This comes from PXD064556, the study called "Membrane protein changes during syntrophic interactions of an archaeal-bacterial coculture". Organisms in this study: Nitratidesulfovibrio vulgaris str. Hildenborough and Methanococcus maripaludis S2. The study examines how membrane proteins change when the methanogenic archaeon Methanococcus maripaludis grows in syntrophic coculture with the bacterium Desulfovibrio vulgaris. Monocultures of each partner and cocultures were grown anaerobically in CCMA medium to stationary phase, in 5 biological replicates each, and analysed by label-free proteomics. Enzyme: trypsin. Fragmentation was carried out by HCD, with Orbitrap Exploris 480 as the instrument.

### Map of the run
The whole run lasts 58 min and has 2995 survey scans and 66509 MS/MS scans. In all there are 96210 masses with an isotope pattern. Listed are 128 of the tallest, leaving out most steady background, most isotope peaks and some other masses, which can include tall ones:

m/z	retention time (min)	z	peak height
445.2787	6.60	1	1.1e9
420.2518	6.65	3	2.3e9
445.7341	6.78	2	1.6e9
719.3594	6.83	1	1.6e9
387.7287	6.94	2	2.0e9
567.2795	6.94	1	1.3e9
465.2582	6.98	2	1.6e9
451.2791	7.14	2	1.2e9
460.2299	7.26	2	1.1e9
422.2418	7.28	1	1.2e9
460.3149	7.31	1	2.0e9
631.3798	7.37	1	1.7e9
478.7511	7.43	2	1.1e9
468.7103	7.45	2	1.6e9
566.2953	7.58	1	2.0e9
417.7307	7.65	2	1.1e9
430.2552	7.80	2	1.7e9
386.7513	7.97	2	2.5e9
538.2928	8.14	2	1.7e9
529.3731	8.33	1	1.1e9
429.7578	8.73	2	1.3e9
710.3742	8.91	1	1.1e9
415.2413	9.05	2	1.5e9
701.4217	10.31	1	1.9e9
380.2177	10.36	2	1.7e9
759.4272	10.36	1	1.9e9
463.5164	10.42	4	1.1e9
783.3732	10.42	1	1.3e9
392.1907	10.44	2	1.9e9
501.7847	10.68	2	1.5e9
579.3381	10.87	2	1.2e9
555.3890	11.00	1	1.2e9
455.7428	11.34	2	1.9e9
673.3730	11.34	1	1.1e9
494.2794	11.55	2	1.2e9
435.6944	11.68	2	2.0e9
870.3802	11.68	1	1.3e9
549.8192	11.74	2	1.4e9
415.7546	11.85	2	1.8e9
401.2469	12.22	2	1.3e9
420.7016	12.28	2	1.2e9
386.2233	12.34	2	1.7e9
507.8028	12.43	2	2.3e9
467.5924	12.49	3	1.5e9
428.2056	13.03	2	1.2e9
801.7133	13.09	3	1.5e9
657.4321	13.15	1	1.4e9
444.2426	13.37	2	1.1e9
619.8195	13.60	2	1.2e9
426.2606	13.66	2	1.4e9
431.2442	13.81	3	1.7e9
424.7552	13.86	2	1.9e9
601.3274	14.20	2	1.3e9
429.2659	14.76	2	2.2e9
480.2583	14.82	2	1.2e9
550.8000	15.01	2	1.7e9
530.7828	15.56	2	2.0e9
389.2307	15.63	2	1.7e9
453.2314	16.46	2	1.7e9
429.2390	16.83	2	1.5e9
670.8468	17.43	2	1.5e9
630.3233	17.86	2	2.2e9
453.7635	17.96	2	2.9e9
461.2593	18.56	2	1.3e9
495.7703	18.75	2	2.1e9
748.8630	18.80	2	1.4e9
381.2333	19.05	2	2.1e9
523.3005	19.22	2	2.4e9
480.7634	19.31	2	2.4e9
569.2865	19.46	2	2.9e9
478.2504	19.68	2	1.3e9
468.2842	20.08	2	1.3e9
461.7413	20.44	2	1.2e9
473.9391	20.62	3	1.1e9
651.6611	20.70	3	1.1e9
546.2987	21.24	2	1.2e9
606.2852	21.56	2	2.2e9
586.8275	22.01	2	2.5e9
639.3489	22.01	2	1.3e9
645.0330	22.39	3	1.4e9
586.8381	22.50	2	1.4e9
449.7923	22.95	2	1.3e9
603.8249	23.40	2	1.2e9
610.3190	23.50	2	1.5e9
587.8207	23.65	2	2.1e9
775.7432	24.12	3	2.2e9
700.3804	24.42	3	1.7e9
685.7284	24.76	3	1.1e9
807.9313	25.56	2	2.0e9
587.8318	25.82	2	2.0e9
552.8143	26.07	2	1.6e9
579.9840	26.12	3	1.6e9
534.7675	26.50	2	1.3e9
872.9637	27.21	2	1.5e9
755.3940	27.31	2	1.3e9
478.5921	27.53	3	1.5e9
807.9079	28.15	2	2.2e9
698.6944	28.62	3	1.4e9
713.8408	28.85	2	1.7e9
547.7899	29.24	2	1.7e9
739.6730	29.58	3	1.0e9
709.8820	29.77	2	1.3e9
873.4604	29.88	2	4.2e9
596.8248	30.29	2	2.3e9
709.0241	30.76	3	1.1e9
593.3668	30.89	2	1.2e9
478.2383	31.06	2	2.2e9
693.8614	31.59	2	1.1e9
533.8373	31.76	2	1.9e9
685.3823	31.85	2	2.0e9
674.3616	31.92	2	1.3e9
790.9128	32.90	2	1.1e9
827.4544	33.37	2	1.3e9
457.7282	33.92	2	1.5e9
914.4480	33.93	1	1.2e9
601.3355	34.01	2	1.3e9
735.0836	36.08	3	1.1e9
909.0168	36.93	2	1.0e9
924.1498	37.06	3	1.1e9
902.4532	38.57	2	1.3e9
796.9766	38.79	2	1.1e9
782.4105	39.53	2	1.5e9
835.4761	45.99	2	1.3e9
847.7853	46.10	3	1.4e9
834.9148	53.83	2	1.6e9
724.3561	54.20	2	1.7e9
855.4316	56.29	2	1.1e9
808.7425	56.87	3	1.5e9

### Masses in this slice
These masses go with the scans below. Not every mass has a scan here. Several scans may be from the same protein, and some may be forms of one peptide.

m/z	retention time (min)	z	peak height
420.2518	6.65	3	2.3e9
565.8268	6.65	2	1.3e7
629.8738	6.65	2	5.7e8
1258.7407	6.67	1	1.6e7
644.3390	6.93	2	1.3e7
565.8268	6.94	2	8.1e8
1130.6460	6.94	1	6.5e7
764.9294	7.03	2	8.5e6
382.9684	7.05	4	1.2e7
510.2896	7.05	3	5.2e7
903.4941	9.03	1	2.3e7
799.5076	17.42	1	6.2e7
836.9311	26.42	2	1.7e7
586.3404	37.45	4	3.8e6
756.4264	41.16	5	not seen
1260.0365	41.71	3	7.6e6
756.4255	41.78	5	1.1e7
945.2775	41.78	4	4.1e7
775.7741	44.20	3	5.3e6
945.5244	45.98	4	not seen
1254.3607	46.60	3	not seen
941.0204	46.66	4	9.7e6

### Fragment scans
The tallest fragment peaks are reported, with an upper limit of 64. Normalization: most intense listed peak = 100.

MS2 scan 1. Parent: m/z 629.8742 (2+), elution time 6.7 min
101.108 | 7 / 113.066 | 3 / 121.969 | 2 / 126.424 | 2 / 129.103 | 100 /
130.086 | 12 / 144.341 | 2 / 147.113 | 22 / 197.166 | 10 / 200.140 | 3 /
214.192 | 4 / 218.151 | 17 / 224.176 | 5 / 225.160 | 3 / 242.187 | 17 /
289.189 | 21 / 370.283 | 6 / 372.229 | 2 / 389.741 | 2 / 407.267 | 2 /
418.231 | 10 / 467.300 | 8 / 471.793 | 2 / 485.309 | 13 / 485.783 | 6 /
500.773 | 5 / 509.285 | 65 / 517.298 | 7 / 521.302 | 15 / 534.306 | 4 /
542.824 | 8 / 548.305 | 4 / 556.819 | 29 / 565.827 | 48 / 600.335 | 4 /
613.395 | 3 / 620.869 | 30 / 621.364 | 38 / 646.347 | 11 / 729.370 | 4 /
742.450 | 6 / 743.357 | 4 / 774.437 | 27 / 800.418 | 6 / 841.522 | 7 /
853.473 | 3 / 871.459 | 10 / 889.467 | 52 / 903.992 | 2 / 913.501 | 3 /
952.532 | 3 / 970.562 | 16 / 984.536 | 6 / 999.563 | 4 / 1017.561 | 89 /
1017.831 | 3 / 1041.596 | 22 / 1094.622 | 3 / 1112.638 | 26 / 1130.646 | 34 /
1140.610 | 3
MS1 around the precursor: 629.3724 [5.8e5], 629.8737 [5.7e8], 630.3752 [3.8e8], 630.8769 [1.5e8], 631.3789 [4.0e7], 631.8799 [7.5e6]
Marked peaks: y1 at 147.113, y2 at 218.151, y3 at 289.189, y4 at 418.231, y5 at 517.298, y6 at 646.347, y7 at 774.437, y8 at 889.467, y9 at 1017.561, y9++ at 509.285, y10 at 1130.646, y10++ at 565.827, b2 at 242.187, b3 at 370.283, b4 at 485.309, b6 at 742.450, b7 at 841.522, b8 at 970.562, b8++ at 485.783, b9 at 1041.596, b9++ at 521.302, b10 at 1112.638, b10++ at 556.819, y1-H2O at 129.103, y1-NH3 at 130.086, y2-H2O at 200.140, y8-H2O at 871.459, y9-NH3++ at 500.773, b2-H2O at 224.176, b2-NH3 at 225.160, b4-H2O at 467.300, b10-H2O at 1094.622, b10-NH3++ at 548.305, a1 at 101.108, a2 at 214.192, precursor-H2O++ at 620.869, precursor-NH3++ at 621.364, KDK internal at 372.229
Proposed sequence: KIKDKEVEAAK - high, 99%

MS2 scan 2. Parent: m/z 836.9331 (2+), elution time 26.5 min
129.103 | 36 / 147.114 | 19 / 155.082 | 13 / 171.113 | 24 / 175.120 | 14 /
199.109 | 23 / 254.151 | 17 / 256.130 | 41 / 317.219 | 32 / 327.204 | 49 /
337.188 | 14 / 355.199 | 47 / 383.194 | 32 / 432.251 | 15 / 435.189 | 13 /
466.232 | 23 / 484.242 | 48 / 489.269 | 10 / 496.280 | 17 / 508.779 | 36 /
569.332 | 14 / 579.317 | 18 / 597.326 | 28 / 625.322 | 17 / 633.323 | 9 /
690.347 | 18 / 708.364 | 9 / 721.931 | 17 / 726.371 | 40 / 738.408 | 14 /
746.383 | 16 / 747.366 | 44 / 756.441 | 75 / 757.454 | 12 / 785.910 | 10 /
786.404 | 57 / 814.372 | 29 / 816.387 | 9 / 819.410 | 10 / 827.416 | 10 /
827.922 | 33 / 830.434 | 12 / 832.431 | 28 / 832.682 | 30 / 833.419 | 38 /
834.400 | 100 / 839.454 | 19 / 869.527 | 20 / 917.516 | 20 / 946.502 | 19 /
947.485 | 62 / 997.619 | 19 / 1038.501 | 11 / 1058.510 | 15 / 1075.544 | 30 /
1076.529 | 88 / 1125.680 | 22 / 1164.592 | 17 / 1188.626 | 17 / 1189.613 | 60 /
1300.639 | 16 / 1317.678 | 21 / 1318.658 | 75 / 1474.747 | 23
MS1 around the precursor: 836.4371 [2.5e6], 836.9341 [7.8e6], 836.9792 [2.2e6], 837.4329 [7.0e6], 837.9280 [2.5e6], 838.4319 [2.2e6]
Marked peaks: y1 at 147.114, y3 at 317.219, y4 at 432.251, y5 at 489.269, y7 at 633.323, y8 at 690.347, y9 at 747.366, y10 at 834.400, y11 at 947.485, y12 at 1076.529, y13 at 1189.613, y14 at 1318.658, y16 at 1474.747, y17++ at 786.404, b2 at 199.109, b3 at 256.130, b4 at 355.199, b5 at 484.242, b6 at 597.326, b7 at 726.371, b8 at 839.454, y1-H2O at 129.103, y10-H2O at 816.387, y12-H2O at 1058.510, y14-H2O at 1300.639, b4-H2O at 337.188, b5-H2O at 466.232, b6-H2O at 579.317, b7-H2O at 708.364, a2 at 171.113, a4 at 327.204, a6 at 569.332, precursor-H2O++ at 827.922, PG internal at 155.082, PGV internal at 254.151, PGVE internal at 383.194, PGVEI internal at 496.280, PGVEIE internal at 625.322
Proposed sequence: TPGVEIEISGGGSGN[Deamidated]GIK - high, 98%

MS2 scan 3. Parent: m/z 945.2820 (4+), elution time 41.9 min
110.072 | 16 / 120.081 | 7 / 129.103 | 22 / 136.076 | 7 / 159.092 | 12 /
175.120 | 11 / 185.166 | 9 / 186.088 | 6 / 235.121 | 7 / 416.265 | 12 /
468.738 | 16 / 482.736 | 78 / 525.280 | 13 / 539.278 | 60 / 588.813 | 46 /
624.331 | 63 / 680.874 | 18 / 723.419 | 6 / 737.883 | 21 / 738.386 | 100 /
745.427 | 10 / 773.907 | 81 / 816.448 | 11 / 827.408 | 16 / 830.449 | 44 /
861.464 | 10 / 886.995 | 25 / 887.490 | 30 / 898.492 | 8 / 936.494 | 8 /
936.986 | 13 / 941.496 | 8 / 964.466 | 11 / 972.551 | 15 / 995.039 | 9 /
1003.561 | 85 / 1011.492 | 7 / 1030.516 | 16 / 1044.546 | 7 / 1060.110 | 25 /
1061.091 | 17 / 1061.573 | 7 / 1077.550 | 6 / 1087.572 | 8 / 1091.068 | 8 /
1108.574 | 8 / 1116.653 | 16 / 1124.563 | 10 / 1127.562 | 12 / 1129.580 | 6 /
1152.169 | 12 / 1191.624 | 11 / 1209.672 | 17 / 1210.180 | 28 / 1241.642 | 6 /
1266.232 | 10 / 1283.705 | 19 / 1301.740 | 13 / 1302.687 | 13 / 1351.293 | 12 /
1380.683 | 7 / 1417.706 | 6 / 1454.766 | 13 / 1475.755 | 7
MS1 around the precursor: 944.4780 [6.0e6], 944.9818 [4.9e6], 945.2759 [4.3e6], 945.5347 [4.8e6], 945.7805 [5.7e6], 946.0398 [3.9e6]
Marked peaks: y1 at 175.120, y3 at 416.265, y6 at 745.427, y8 at 972.551, y9 at 1087.572, y11 at 1283.705, y13 at 1454.766, y16++ at 898.492, y18++ at 1003.561, y19++ at 1060.110, y20++ at 1116.653, y21++ at 1152.169, y22++ at 1209.672, y23++ at 1266.232, y24++ at 1301.740, b2 at 186.088, b8 at 827.408, b9 at 964.466, b9++ at 482.736, b10 at 1077.550, b10++ at 539.278, b11++ at 588.813, b12++ at 624.331, b13++ at 680.874, b14 at 1475.755, b14++ at 738.386, b15++ at 773.907, b16++ at 830.449, b17++ at 886.995, y18-NH3++ at 995.039, immonium H at 110.072, b17++ iso1 at 887.490, y22++ iso1 at 1210.180
Proposed sequence: ANGREAVEHIVALDAILPIVNKGNPVDNLTIDQLR - high, 99%

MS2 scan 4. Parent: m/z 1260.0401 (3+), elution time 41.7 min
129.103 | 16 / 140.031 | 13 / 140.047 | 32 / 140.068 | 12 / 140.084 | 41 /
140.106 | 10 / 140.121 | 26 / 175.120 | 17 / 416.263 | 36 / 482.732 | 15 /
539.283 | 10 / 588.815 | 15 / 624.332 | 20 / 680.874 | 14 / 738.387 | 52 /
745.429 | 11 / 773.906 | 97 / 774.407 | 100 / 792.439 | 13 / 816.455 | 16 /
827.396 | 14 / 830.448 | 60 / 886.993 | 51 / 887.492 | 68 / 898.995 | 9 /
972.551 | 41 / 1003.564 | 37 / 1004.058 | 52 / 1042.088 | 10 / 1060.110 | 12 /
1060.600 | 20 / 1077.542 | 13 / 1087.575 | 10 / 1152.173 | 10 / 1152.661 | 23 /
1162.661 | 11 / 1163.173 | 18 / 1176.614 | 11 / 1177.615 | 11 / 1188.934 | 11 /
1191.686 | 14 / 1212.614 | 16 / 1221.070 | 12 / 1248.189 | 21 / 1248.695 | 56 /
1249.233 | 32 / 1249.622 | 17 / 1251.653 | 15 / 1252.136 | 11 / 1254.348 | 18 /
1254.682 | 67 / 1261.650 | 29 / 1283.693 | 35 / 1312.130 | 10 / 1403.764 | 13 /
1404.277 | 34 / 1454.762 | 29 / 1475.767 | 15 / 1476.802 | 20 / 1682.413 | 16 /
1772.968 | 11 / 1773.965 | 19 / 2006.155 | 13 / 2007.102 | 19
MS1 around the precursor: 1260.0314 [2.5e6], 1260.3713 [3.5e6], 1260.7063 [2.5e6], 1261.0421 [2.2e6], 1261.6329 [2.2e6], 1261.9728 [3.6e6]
Same neutral mass as scan 3, at another charge and at about the same time. Shared peaks include that scan's y6, y8, y9, y11, y13, y18++, y19++ and y21++.
Marked peaks: y1 at 175.120, y3 at 416.263, y6 at 745.429, y8 at 972.551, y9 at 1087.575, y11 at 1283.693, y13 at 1454.762, y18++ at 1003.564, y19++ at 1060.110, y21++ at 1152.173, b8 at 827.396, b9++ at 482.732, b10 at 1077.542, b10++ at 539.283, b11 at 1176.614, b11++ at 588.815, b12++ at 624.332, b13++ at 680.874, b14 at 1475.767, b14++ at 738.387, b15++ at 773.906, b16++ at 830.448, b17 at 1772.968, b17++ at 886.993, b22++ at 1162.661, b24++ at 1248.189, b27++ at 1403.764, precursor-NH3+++ at 1254.348, b15++ iso1 at 774.407, b17++ iso1 at 887.492, y18++ iso1 at 1004.058, b22++ iso1 at 1163.173, b11 iso1 at 1177.615, b24++ iso1 at 1248.695, precursor-NH3+++ iso1 at 1254.682, b27++ iso1 at 1404.277, b17 iso1 at 1773.965
Proposed sequence: ANGREAVEHIVALDAILPIVNKGNPVDNLTIDQLR - high, 99%

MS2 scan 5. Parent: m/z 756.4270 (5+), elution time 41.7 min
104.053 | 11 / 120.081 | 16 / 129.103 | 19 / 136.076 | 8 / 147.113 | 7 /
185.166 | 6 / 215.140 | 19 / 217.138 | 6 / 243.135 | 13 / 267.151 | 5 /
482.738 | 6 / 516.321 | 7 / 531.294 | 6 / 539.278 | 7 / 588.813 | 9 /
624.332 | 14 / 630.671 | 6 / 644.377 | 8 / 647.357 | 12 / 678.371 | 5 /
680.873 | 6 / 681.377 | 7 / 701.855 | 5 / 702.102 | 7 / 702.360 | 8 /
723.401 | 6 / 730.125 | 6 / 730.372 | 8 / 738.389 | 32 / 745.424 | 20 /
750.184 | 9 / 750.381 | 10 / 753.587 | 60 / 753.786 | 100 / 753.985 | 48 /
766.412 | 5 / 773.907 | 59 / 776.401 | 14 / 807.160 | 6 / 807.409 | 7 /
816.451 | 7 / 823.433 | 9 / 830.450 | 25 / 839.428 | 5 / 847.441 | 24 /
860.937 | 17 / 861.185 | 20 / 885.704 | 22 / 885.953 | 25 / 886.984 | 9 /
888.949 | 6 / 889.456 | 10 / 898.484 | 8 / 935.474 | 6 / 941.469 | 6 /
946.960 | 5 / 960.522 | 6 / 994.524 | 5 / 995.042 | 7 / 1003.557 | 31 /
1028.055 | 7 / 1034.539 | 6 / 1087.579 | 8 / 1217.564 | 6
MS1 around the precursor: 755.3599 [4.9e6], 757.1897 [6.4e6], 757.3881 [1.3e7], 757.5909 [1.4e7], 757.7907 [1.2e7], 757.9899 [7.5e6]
The same neutral mass as scan 4, at another charge and at about the same time. Recurring here: scan 4's b13++, b14++, b15++, b16++, b17++, y6, y9 and y18++.
Marked peaks: y4 at 531.294, y5 at 644.377, y6 at 745.424, y9 at 1087.579, y16++ at 898.484, y18++ at 1003.557, b9++ at 482.738, b10++ at 539.278, b11++ at 588.813, b12++ at 624.332, b13++ at 680.873, b14++ at 738.389, b15++ at 773.907, b16++ at 830.450, b17++ at 886.984, y18-NH3++ at 995.042, b13++ iso1 at 681.377
Proposed sequence: ANGREAVEHIVALDAILPIVNKGNPVDNLTIDQLR - fairly high, 90%

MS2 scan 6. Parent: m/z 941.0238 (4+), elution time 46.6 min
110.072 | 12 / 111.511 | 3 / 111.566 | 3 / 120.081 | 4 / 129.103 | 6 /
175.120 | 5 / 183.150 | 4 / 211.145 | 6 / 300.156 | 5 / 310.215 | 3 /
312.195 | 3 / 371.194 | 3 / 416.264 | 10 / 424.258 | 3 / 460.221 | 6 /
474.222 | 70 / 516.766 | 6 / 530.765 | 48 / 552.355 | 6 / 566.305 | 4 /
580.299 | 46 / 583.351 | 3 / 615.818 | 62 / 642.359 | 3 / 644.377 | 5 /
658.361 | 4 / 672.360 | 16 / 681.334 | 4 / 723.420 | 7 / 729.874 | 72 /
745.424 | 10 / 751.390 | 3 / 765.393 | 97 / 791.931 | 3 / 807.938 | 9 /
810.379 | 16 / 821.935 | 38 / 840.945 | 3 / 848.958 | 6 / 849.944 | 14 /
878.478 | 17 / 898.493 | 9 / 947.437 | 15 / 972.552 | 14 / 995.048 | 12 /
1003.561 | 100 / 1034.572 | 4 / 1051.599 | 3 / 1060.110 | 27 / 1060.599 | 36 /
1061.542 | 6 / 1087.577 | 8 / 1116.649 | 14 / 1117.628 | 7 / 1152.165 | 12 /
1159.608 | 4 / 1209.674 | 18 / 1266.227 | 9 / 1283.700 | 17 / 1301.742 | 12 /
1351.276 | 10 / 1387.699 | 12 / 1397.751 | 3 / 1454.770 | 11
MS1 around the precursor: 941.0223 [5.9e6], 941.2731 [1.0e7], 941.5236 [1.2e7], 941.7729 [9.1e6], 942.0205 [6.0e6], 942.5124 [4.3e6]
Relative to scan 4, the neutral mass is about 17.03 Da lighter. The peaks in common include that scan's y6, y8, y9, y11, y13, y18++, y19++ and y21++. Moved by the same mass, divided by the ion's charge: scan 4's b8 to 810.379, b9++ to 474.222, b10++ to 530.765, b11++ to 580.299, b12++ to 615.818.
Marked peaks: y1 at 175.120, y3 at 416.264, y5 at 644.377, y6 at 745.424, y8 at 972.552, y9 at 1087.577, y11 at 1283.700, y11++ at 642.359, y12 at 1397.751, y13 at 1454.770, y14++ at 791.931, y15++ at 848.958, y15+++ at 566.305, y16++ at 898.493, y18++ at 1003.561, y19++ at 1060.110, y20++ at 1116.649, y21++ at 1152.165, y22++ at 1209.674, y23++ at 1266.227, y24++ at 1301.742, y25++ at 1351.276, y29+++ at 1060.599, b7 at 681.334, b8 at 810.379, b9 at 947.437, b9++ at 474.222, b10++ at 530.765, b11++ at 580.299, b12++ at 615.818, b13++ at 672.360, b14++ at 729.874, b15++ at 765.393, b16++ at 821.935, b17++ at 878.478, y18-NH3++ at 995.048, y19-NH3++ at 1051.599, LP-CO internal at 183.150, LP internal at 211.145, EAV internal at 300.156, PIV internal at 310.215, ALDA internal at 371.194, PIVN internal at 424.258, PIVNK internal at 552.355, immonium H at 110.072
Proposed sequence: AN[Ammonia-loss]GREAVEHIVALDAILPIVNKGNPVDNLTIDQLR - medium, 65%

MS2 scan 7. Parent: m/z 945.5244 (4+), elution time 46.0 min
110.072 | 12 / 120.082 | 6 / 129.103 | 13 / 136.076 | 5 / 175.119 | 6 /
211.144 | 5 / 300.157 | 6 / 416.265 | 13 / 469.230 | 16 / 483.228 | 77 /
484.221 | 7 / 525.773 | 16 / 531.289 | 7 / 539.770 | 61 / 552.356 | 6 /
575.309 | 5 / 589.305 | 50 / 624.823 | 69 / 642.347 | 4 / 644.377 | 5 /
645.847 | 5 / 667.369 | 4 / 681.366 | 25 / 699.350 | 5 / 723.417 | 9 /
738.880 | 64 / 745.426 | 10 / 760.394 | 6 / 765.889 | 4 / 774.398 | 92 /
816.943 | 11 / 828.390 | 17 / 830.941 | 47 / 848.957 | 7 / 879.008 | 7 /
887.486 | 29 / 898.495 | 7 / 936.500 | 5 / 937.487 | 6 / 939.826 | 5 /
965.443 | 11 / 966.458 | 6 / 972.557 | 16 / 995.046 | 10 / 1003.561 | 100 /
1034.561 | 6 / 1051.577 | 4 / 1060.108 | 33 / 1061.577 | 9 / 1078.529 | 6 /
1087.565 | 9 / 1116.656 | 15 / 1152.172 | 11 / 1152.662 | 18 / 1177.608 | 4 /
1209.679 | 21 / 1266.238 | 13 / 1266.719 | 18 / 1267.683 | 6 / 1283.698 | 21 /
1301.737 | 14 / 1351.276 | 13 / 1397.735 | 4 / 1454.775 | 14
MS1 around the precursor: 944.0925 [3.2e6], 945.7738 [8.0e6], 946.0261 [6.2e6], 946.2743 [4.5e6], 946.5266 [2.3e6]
Against scan 3, this peptide measures about 0.97 Da heavier. Shared peaks include that scan's y16++, y18++, y19++, y20++, y21++, y22++, y23++ and y24++. Shifted by that mass, divided by the ion's charge: scan 3's b8 to 828.390, b9 to 965.443, b9++ to 483.228, b10 to 1078.529, b10++ to 539.770.
Marked peaks: y1 at 175.119, y3 at 416.265, y4 at 531.289, y5 at 644.377, y6 at 745.426, y8 at 972.557, y9 at 1087.565, y11 at 1283.698, y11++ at 642.347, y12 at 1397.735, y13 at 1454.775, y15++ at 848.957, y16++ at 898.495, y18++ at 1003.561, y19++ at 1060.108, y20++ at 1116.656, y21++ at 1152.172, y22++ at 1209.679, y23++ at 1266.238, y24++ at 1301.737, y25++ at 1351.276, b7 at 699.350, b8 at 828.390, b9 at 965.443, b9++ at 483.228, b10 at 1078.529, b10++ at 539.770, b11 at 1177.608, b11++ at 589.305, b12++ at 624.823, b13++ at 681.366, b14++ at 738.880, b15++ at 774.398, b16++ at 830.941, b17++ at 887.486, b27+++ at 936.500, y18-NH3++ at 995.046, y19-NH3++ at 1051.577, b15-NH3++ at 765.889, LP internal at 211.144, EAV internal at 300.157, PIVNK internal at 552.356, immonium H at 110.072
Proposed sequence: AN[Deamidated]GREAVEHIVALDAILPIVNKGNPVDNLTIDQLR - fairly high, 90%

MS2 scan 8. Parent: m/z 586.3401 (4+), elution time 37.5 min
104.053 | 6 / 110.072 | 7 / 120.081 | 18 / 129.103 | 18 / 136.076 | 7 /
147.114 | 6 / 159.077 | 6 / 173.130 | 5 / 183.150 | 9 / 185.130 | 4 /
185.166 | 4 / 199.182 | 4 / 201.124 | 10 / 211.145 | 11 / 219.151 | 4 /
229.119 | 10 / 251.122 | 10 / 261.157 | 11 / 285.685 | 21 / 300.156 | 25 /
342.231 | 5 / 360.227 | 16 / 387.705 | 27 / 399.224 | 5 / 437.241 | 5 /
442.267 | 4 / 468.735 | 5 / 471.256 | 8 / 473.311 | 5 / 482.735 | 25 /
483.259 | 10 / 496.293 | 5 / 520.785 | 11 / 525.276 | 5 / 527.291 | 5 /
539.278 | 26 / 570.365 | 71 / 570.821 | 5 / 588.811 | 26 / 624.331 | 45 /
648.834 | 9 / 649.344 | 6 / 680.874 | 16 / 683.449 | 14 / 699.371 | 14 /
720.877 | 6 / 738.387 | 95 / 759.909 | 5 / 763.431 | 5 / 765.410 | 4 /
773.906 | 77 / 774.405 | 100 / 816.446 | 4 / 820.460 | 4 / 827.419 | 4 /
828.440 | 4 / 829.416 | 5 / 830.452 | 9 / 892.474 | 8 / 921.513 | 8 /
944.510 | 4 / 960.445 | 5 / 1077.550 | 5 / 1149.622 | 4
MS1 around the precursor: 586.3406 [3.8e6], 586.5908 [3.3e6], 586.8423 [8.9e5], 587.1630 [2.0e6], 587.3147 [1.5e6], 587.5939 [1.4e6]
Compared with scan 4, the neutral mass is about 1435.77 Da lighter. The peaks in common include scan 4's b10, b10++, b11++, b12++, b13++, b14++, b15++ and b16++. Shifted by that mass, divided by the ion's charge: scan 4's y18++ to 285.685 (y5++ here), y19++ to 342.231 (y6++ here).
Marked peaks: y1 at 147.114, y2 at 261.157, y3 at 360.227, y4 at 473.311, y5 at 570.365, y5++ at 285.685, y6 at 683.449, y6++ at 342.231, b9++ at 482.735, b10 at 1077.550, b10++ at 539.278, b11++ at 588.811, b12++ at 624.331, b13++ at 680.874, b14++ at 738.387, b15++ at 773.906, b16++ at 830.452, y1-H2O at 129.103, LP-CO internal at 183.150, AL internal at 185.130, VE-CO internal at 201.124, LP internal at 211.145, VE internal at 229.119, EAV internal at 300.156, VALD internal at 399.224, immonium H at 110.072, b15++ iso1 at 774.405
Proposed sequence: ANGREAVEHIVALDAILPIVNK - high, 99%

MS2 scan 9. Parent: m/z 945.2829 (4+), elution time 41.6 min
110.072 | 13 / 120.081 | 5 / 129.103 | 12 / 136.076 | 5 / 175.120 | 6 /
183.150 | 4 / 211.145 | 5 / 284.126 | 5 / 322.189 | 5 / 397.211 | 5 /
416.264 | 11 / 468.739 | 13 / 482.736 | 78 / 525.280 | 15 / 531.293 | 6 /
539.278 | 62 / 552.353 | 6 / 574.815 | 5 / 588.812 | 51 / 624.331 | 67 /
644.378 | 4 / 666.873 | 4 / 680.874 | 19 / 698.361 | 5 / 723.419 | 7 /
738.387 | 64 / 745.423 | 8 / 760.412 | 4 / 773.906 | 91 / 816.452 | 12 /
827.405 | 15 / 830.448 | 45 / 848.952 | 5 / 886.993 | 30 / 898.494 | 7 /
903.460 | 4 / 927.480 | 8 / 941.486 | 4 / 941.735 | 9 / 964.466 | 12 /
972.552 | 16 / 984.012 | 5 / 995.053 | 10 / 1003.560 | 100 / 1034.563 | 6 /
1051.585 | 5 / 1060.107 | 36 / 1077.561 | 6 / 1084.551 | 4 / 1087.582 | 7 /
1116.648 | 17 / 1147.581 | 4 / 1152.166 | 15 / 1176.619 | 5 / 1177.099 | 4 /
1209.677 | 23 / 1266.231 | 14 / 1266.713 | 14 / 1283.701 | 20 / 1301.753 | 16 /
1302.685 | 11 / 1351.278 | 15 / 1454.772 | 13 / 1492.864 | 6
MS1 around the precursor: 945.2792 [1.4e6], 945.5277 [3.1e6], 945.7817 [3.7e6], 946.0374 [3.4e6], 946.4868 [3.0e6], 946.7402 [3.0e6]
The same precursor as scan 3 and at about the same time. Recurring here: that scan's y16++, y18++, y19++, y20++, y21++, y22++, y23++ and y24++.
Marked peaks: y1 at 175.120, y3 at 416.264, y4 at 531.293, y5 at 644.378, y6 at 745.423, y8 at 972.552, y9 at 1087.582, y11 at 1283.701, y13 at 1454.772, y15++ at 848.952, y16++ at 898.494, y18++ at 1003.560, y19++ at 1060.107, y20++ at 1116.648, y21++ at 1152.166, y22++ at 1209.677, y23++ at 1266.231, y24++ at 1301.753, y25++ at 1351.278, b7 at 698.361, b8 at 827.405, b9 at 964.466, b9++ at 482.736, b10 at 1077.561, b10++ at 539.278, b11 at 1176.619, b11++ at 588.812, b12++ at 624.331, b13++ at 680.874, b14++ at 738.387, b15++ at 773.906, b16++ at 830.448, b17++ at 886.993, y18-NH3++ at 995.053, y19-NH3++ at 1051.585, LP-CO internal at 183.150, LP internal at 211.145, PIVNK internal at 552.353, immonium H at 110.072
Proposed sequence: ANGREAVEHIVALDAILPIVNKGNPVDNLTIDQLR - fairly high, 90%

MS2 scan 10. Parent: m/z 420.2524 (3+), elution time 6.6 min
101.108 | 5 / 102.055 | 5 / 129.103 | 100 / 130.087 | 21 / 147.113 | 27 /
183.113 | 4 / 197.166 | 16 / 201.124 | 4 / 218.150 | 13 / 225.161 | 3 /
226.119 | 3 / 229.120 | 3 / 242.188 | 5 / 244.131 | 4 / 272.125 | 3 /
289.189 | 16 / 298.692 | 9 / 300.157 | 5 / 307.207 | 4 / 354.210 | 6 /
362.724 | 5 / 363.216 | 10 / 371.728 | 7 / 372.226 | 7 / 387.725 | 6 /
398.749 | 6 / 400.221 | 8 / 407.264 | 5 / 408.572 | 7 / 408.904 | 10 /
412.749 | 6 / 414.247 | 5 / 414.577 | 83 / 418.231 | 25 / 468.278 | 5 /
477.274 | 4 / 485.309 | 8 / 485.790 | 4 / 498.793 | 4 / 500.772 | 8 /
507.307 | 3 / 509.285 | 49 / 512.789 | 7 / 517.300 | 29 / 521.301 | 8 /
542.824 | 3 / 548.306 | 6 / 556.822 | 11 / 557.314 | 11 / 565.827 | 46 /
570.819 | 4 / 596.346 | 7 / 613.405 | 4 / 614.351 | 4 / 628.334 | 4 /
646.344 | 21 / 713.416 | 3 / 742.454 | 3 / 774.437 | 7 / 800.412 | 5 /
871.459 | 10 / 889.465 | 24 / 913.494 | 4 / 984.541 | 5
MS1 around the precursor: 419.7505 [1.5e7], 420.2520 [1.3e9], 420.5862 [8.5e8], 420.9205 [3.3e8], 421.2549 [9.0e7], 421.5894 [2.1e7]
Same neutral mass as scan 1, in a different charge state and at about the same time. The peaks in common include that scan's y3, y4, y5, y6, y7, y8, y9++ and y10++.
Marked peaks: y1 at 147.113, y2 at 218.150, y3 at 289.189, y4 at 418.231, y5 at 517.300, y6 at 646.344, y7 at 774.437, y7++ at 387.725, y8 at 889.465, y9++ at 509.285, y10++ at 565.827, b2 at 242.188, b4 at 485.309, b5 at 613.405, b5++ at 307.207, b6 at 742.454, b6++ at 371.728, b8++ at 485.790, b9++ at 521.301, b10++ at 556.822, y1-H2O at 129.103, y1-NH3 at 130.087, y2-NH3 at 201.124, y4-H2O at 400.221, y6-H2O at 628.334, y8-H2O at 871.459, y9-NH3++ at 500.772, y10-NH3++ at 557.314, b2-NH3 at 225.161, b4-NH3 at 468.278, b5-NH3++ at 298.692, b6-H2O++ at 362.724, b6-NH3++ at 363.216, b7-NH3++ at 412.749, b8-NH3++ at 477.274, b9-NH3++ at 512.789, b10-NH3++ at 548.306, a1 at 101.108, precursor-H2O+++ at 414.247, precursor-NH3+++ at 414.577, EV internal at 229.120, KD internal at 244.131, EAA internal at 272.125, VEA internal at 300.157, KDK internal at 372.226, immonium E at 102.055
Proposed sequence: KIKDKEVEAAK - high, 99%

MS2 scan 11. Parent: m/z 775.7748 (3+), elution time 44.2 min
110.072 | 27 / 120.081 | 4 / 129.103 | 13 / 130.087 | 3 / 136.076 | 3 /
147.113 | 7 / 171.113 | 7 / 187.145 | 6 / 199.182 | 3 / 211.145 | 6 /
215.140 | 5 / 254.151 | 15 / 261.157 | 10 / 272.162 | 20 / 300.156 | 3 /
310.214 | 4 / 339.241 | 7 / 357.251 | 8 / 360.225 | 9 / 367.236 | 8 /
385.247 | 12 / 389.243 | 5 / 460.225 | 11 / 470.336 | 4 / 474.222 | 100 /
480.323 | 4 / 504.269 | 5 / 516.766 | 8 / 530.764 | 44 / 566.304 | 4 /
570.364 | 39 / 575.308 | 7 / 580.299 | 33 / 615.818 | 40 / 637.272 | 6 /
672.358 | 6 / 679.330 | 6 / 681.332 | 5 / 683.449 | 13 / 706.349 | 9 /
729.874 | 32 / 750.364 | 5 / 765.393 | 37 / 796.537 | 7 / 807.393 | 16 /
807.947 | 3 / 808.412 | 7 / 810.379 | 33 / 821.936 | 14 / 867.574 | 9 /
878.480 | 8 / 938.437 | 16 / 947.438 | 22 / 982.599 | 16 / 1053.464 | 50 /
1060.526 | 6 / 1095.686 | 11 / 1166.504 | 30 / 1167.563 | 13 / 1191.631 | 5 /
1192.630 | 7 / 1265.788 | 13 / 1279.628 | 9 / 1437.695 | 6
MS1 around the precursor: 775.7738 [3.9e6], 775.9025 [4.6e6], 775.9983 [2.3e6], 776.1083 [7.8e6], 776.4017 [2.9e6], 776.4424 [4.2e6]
Against scan 8, this peptide measures about 17.03 Da lighter. Shared peaks include scan 8's y1, y2, y3, y5 and y6. Shifted by that mass, divided by the ion's charge: scan 8's b9++ to 474.222, b10 to 1060.526, b10++ to 530.764, b11++ to 580.299, b12++ to 615.818.
Marked peaks: y1 at 147.113, y2 at 261.157, y3 at 360.225, y5 at 570.364, y6 at 683.449, y7 at 796.537, y8 at 867.574, y9 at 982.599, y10 at 1095.686, y12 at 1265.788, b7 at 681.332, b8 at 810.379, b9 at 947.438, b9++ at 474.222, b10 at 1060.526, b10++ at 530.764, b11++ at 580.299, b12++ at 615.818, b13++ at 672.358, b14++ at 729.874, b15++ at 765.393, b16++ at 821.936, b17++ at 878.480, y1-H2O at 129.103, y1-NH3 at 130.087, AV internal at 171.113, LP internal at 211.145, EAV internal at 300.156, PIV internal at 310.214, immonium H at 110.072
Proposed sequence: AN[Ammonia-loss]GREAVEHIVALDAILPIVNK - medium, 65%

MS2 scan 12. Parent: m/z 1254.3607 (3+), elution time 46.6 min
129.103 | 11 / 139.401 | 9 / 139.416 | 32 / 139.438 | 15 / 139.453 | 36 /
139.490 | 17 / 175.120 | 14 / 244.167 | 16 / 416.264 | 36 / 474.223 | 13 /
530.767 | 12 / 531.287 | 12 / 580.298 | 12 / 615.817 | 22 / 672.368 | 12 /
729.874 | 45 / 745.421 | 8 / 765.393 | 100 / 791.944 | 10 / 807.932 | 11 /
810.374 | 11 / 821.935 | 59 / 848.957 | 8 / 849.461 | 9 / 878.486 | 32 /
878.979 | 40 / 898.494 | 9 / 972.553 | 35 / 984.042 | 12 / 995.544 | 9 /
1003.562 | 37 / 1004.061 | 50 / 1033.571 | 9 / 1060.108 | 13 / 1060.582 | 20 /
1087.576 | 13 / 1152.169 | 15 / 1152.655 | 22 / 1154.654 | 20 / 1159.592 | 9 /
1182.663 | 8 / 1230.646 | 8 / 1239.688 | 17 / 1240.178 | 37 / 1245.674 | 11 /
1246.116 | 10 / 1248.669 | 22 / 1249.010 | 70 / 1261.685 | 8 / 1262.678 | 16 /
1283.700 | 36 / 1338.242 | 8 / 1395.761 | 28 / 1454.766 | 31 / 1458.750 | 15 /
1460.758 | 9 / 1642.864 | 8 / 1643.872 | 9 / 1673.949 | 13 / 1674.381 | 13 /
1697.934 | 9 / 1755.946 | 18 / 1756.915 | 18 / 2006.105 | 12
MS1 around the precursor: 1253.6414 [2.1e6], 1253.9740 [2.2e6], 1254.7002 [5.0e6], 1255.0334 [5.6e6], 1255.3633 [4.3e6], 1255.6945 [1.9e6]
Compared with scan 4, this peptide measures about 17.04 Da lighter. The peaks in common include that scan's y6, y8, y9, y11, y13, y18++, y19++ and y21++. Moved by the same mass, divided by the ion's charge: that scan's b8 to 810.374, b9++ to 474.223, b10++ to 530.767, b11 to 1159.592, b11++ to 580.298.
Marked peaks: y1 at 175.120, y3 at 416.264, y4 at 531.287, y6 at 745.421, y8 at 972.553, y9 at 1087.576, y11 at 1283.700, y13 at 1454.766, y14++ at 791.944, y15++ at 848.957, y16++ at 898.494, y18 at 2006.105, y18++ at 1003.562, y19++ at 1060.108, y21++ at 1152.169, b8 at 810.374, b9++ at 474.223, b10++ at 530.767, b11 at 1159.592, b11++ at 580.298, b12 at 1230.646, b12++ at 615.817, b13++ at 672.368, b14 at 1458.750, b14++ at 729.874, b15++ at 765.393, b16 at 1642.864, b16++ at 821.935, b17 at 1755.946, b17++ at 878.486, b23++ at 1182.663, b24++ at 1239.688, precursor-NH3+++ at 1248.669, y15++ iso1 at 849.461, y18++ iso1 at 1004.061, precursor-NH3+++ iso1 at 1249.010, b16 iso1 at 1643.872
Proposed sequence: AN[Ammonia-loss]GREAVEHIVALDAILPIVNKGNPVDNLTIDQLR - medium, 65%

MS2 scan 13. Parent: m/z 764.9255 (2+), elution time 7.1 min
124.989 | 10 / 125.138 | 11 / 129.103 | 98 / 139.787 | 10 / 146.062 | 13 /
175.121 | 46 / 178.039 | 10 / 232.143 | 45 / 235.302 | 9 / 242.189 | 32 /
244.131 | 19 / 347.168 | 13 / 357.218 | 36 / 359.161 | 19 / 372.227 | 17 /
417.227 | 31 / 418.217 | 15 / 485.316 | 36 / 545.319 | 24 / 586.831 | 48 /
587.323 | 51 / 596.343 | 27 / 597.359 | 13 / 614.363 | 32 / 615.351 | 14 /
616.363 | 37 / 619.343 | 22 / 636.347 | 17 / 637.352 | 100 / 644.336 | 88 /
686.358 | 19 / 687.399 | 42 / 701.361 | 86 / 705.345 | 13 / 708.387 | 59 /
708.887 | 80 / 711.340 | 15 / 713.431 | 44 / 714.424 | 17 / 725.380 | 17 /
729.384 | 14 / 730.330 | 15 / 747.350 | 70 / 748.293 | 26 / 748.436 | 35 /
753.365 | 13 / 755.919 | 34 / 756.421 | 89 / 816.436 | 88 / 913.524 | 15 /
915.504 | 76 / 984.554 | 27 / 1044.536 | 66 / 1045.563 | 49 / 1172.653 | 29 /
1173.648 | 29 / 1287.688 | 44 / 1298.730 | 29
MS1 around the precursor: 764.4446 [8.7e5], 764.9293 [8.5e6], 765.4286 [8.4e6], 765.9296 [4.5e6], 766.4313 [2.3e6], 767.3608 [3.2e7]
Marked peaks: y1 at 175.121, y2 at 232.143, y4 at 417.227, y5 at 545.319, y6 at 616.363, y7 at 687.399, y8 at 816.436, y9 at 915.504, y10 at 1044.536, y11 at 1172.653, y11++ at 586.831, y12 at 1287.688, y12++ at 644.336, y13++ at 708.387, b2 at 242.189, b3 at 357.218, b4 at 485.316, b5 at 614.363, b6 at 713.431, b8 at 913.524, b9 at 984.554, b5-H2O at 596.343, precursor-H2O++ at 755.919, precursor-NH3++ at 756.421, KD internal at 244.131, KDK internal at 372.227, y13++ iso1 at 708.887, y11 iso1 at 1173.648
Proposed sequence: IKDKEVEAAKANGR - fairly high, 90%

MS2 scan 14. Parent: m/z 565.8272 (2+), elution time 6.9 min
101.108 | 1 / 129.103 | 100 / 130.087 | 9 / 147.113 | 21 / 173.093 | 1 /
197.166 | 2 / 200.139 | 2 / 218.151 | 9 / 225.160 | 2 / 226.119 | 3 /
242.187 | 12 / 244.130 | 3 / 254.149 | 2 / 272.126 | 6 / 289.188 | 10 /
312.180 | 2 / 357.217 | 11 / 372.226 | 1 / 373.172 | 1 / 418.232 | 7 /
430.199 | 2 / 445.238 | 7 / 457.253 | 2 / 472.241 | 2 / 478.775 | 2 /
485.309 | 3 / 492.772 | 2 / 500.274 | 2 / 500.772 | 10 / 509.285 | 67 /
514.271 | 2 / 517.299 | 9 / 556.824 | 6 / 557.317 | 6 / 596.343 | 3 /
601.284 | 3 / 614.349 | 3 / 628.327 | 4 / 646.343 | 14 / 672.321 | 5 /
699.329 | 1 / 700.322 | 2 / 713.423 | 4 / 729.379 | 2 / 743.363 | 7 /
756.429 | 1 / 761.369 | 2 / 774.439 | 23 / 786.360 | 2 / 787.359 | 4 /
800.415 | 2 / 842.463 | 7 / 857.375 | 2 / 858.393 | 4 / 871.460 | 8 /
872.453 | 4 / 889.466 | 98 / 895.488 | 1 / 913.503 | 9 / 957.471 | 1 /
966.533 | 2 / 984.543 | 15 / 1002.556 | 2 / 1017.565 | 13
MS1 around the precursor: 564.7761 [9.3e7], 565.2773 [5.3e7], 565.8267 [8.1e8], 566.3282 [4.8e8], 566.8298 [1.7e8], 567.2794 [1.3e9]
Compared with scan 1, the neutral mass is about 128.09 Da lighter. The peaks in common include scan 1's y3, y4, y5, y6, y7, y8, y9 and y9++. Shifted by that mass: scan 1's b3 to 242.187 (b2 here), b4 to 357.217 (b3 here), b6 to 614.349 (b5 here), b7 to 713.423 (b6 here), b8 to 842.463 (b7 here).
Marked peaks: y1 at 147.113, y2 at 218.151, y3 at 289.188, y4 at 418.232, y5 at 517.299, y6 at 646.343, y7 at 774.439, y8 at 889.466, y8++ at 445.238, y9 at 1017.565, y9++ at 509.285, b2 at 242.187, b3 at 357.217, b4 at 485.309, b5 at 614.349, b6 at 713.423, b7 at 842.463, b8 at 913.503, b8++ at 457.253, b9 at 984.543, b9++ at 492.772, y1-H2O at 129.103, y1-NH3 at 130.087, y2-H2O at 200.139, y5-NH3 at 500.274, y6-H2O at 628.327, y7-H2O at 756.429, y8-H2O at 871.460, y9-NH3++ at 500.772, b2-NH3 at 225.160, b5-H2O at 596.343, b8-H2O at 895.488, b9-H2O at 966.533, precursor-H2O++ at 556.824, precursor-NH3++ at 557.317, KD internal at 244.130, EAA internal at 272.126, KDK internal at 372.226, DKE internal at 373.172, DKEV internal at 472.241, immonium K at 101.108
Proposed sequence: IKDKEVEAAK - high, 99%

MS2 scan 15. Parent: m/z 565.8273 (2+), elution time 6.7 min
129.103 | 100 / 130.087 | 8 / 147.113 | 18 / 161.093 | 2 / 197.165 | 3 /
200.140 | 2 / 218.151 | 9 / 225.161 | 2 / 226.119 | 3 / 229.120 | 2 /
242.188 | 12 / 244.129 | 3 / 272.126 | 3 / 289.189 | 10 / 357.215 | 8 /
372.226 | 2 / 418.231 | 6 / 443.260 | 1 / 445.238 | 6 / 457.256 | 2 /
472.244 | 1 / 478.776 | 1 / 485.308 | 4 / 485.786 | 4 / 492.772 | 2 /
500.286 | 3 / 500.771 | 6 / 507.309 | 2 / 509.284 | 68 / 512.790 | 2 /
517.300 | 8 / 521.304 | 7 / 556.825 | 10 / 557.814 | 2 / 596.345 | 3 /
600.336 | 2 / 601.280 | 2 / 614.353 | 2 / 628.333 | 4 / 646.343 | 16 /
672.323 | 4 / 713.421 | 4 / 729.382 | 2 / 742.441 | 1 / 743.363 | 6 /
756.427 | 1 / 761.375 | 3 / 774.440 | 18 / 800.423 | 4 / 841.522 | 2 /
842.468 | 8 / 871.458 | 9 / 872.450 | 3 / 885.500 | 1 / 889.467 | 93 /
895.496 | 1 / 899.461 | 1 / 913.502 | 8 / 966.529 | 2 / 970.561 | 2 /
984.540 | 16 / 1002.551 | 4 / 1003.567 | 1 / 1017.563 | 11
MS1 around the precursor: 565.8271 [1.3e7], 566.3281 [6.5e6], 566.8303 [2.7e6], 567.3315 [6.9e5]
The same precursor as scan 14 and at about the same time. Recurring here: scan 14's y4, y5, y6, y7, y8, y8++, y9 and y9++.
Marked peaks: y1 at 147.113, y2 at 218.151, y3 at 289.189, y4 at 418.231, y5 at 517.300, y6 at 646.343, y7 at 774.440, y8 at 889.467, y8++ at 445.238, y9 at 1017.563, y9++ at 509.284, b2 at 242.188, b3 at 357.215, b4 at 485.308, b5 at 614.353, b6 at 713.421, b7 at 842.468, b8 at 913.502, b8++ at 457.256, b9 at 984.540, b9++ at 492.772, y1-H2O at 129.103, y1-NH3 at 130.087, y2-H2O at 200.140, y6-H2O at 628.333, y7-H2O at 756.427, y8-H2O at 871.458, y9-NH3++ at 500.771, b2-NH3 at 225.161, b5-H2O at 596.345, b8-H2O at 895.496, b9-H2O at 966.529, precursor-H2O++ at 556.825, EV internal at 229.120, KD internal at 244.129, EAA internal at 272.126, KDK internal at 372.226, DKEV internal at 472.244
Proposed sequence: IKDKEVEAAK - high, 99%

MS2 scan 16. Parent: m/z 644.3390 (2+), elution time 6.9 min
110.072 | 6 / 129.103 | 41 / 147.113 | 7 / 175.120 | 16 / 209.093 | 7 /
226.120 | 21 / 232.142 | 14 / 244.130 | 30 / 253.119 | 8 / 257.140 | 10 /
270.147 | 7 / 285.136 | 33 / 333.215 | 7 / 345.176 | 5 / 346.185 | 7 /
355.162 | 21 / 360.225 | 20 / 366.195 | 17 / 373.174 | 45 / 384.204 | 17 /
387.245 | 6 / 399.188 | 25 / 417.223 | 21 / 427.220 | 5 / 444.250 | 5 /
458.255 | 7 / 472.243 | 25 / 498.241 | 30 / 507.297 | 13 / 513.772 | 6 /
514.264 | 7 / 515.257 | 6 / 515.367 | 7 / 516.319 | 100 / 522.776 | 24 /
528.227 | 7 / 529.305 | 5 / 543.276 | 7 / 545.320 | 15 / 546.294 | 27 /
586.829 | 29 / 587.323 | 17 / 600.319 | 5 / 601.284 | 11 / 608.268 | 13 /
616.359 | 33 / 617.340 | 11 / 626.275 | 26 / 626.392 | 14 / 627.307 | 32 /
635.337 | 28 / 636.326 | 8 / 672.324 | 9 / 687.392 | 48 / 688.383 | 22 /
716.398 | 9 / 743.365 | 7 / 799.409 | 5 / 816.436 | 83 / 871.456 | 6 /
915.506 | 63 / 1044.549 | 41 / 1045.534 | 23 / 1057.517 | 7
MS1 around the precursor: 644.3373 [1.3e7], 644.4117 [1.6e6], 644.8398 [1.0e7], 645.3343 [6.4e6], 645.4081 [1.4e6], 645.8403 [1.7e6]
Compared with scan 13, this peptide measures about 241.17 Da lighter. Recurring here: scan 13's y4, y5, y6, y7, y8, y9, y10 and y11++. Moved by the same mass: scan 13's b9 to 743.365 (b7 here).
Marked peaks: y1 at 175.120, y2 at 232.142, y3 at 346.185, y4 at 417.223, y5 at 545.320, y6 at 616.359, y7 at 687.392, y8 at 816.436, y9 at 915.506, y9++ at 458.255, y10 at 1044.549, y10++ at 522.776, y11++ at 586.829, b2 at 244.130, b3 at 373.174, b4 at 472.243, b5 at 601.284, b6 at 672.324, b7 at 743.365, b8 at 871.456, y8-NH3 at 799.409, y10-H2O++ at 513.772, y10-NH3++ at 514.264, b2-H2O at 226.120, b3-H2O at 355.162, a3 at 345.176, a4 at 444.250, precursor-H2O++ at 635.337
Proposed sequence: DKEVEAAKANGR - high, 99%

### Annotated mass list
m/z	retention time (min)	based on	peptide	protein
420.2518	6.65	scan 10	KIKDKEVEAAK	pstS
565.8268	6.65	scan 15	IKDKEVEAAK	pstS
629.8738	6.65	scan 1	KIKDKEVEAAK	pstS
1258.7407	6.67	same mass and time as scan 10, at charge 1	KIKDKEVEAAK	pstS
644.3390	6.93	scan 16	DKEVEAAKANGR	pstS
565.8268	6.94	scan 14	IKDKEVEAAK	pstS
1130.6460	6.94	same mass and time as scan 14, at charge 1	IKDKEVEAAK	pstS
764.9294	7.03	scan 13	IKDKEVEAAKANGR	pstS
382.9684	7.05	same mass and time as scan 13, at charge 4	IKDKEVEAAKANGR	pstS
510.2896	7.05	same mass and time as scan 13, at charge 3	IKDKEVEAAKANGR	pstS
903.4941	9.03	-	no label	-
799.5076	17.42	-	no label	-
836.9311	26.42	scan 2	TPGVEIEISGGGSGN[Deamidated]GIK	pstS
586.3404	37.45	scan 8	ANGREAVEHIVALDAILPIVNK	pstS
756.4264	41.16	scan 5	ANGREAVEHIVALDAILPIVNKGNPVDNLTIDQLR	pstS
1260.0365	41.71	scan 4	ANGREAVEHIVALDAILPIVNKGNPVDNLTIDQLR	pstS
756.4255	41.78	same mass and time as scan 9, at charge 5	ANGREAVEHIVALDAILPIVNKGNPVDNLTIDQLR	pstS
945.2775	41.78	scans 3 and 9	ANGREAVEHIVALDAILPIVNKGNPVDNLTIDQLR	pstS
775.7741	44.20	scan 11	AN[Ammonia-loss]GREAVEHIVALDAILPIVNK (uncertain)	pstS, if the peptide is right
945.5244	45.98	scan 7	AN[Deamidated]GREAVEHIVALDAILPIVNKGNPVDNLTIDQLR	pstS
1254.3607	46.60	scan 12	AN[Ammonia-loss]GREAVEHIVALDAILPIVNKGNPVDNLTIDQLR (uncertain)	pstS, if the peptide is right
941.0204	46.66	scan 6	AN[Ammonia-loss]GREAVEHIVALDAILPIVNKGNPVDNLTIDQLR (uncertain)	pstS, if the peptide is right

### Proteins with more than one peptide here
- Scans 1, 2, 3, 4, 5, 7, 8, 9, 10, 13, 14, 15 and 16: 7 peptides of Phosphate-binding protein (pstS, Q728X5, Nitratidesulfovibrio vulgaris). These scans cover residues 49-66 and 81-126 of its 270 residues. Scans 6, 11 and 12 may belong here too.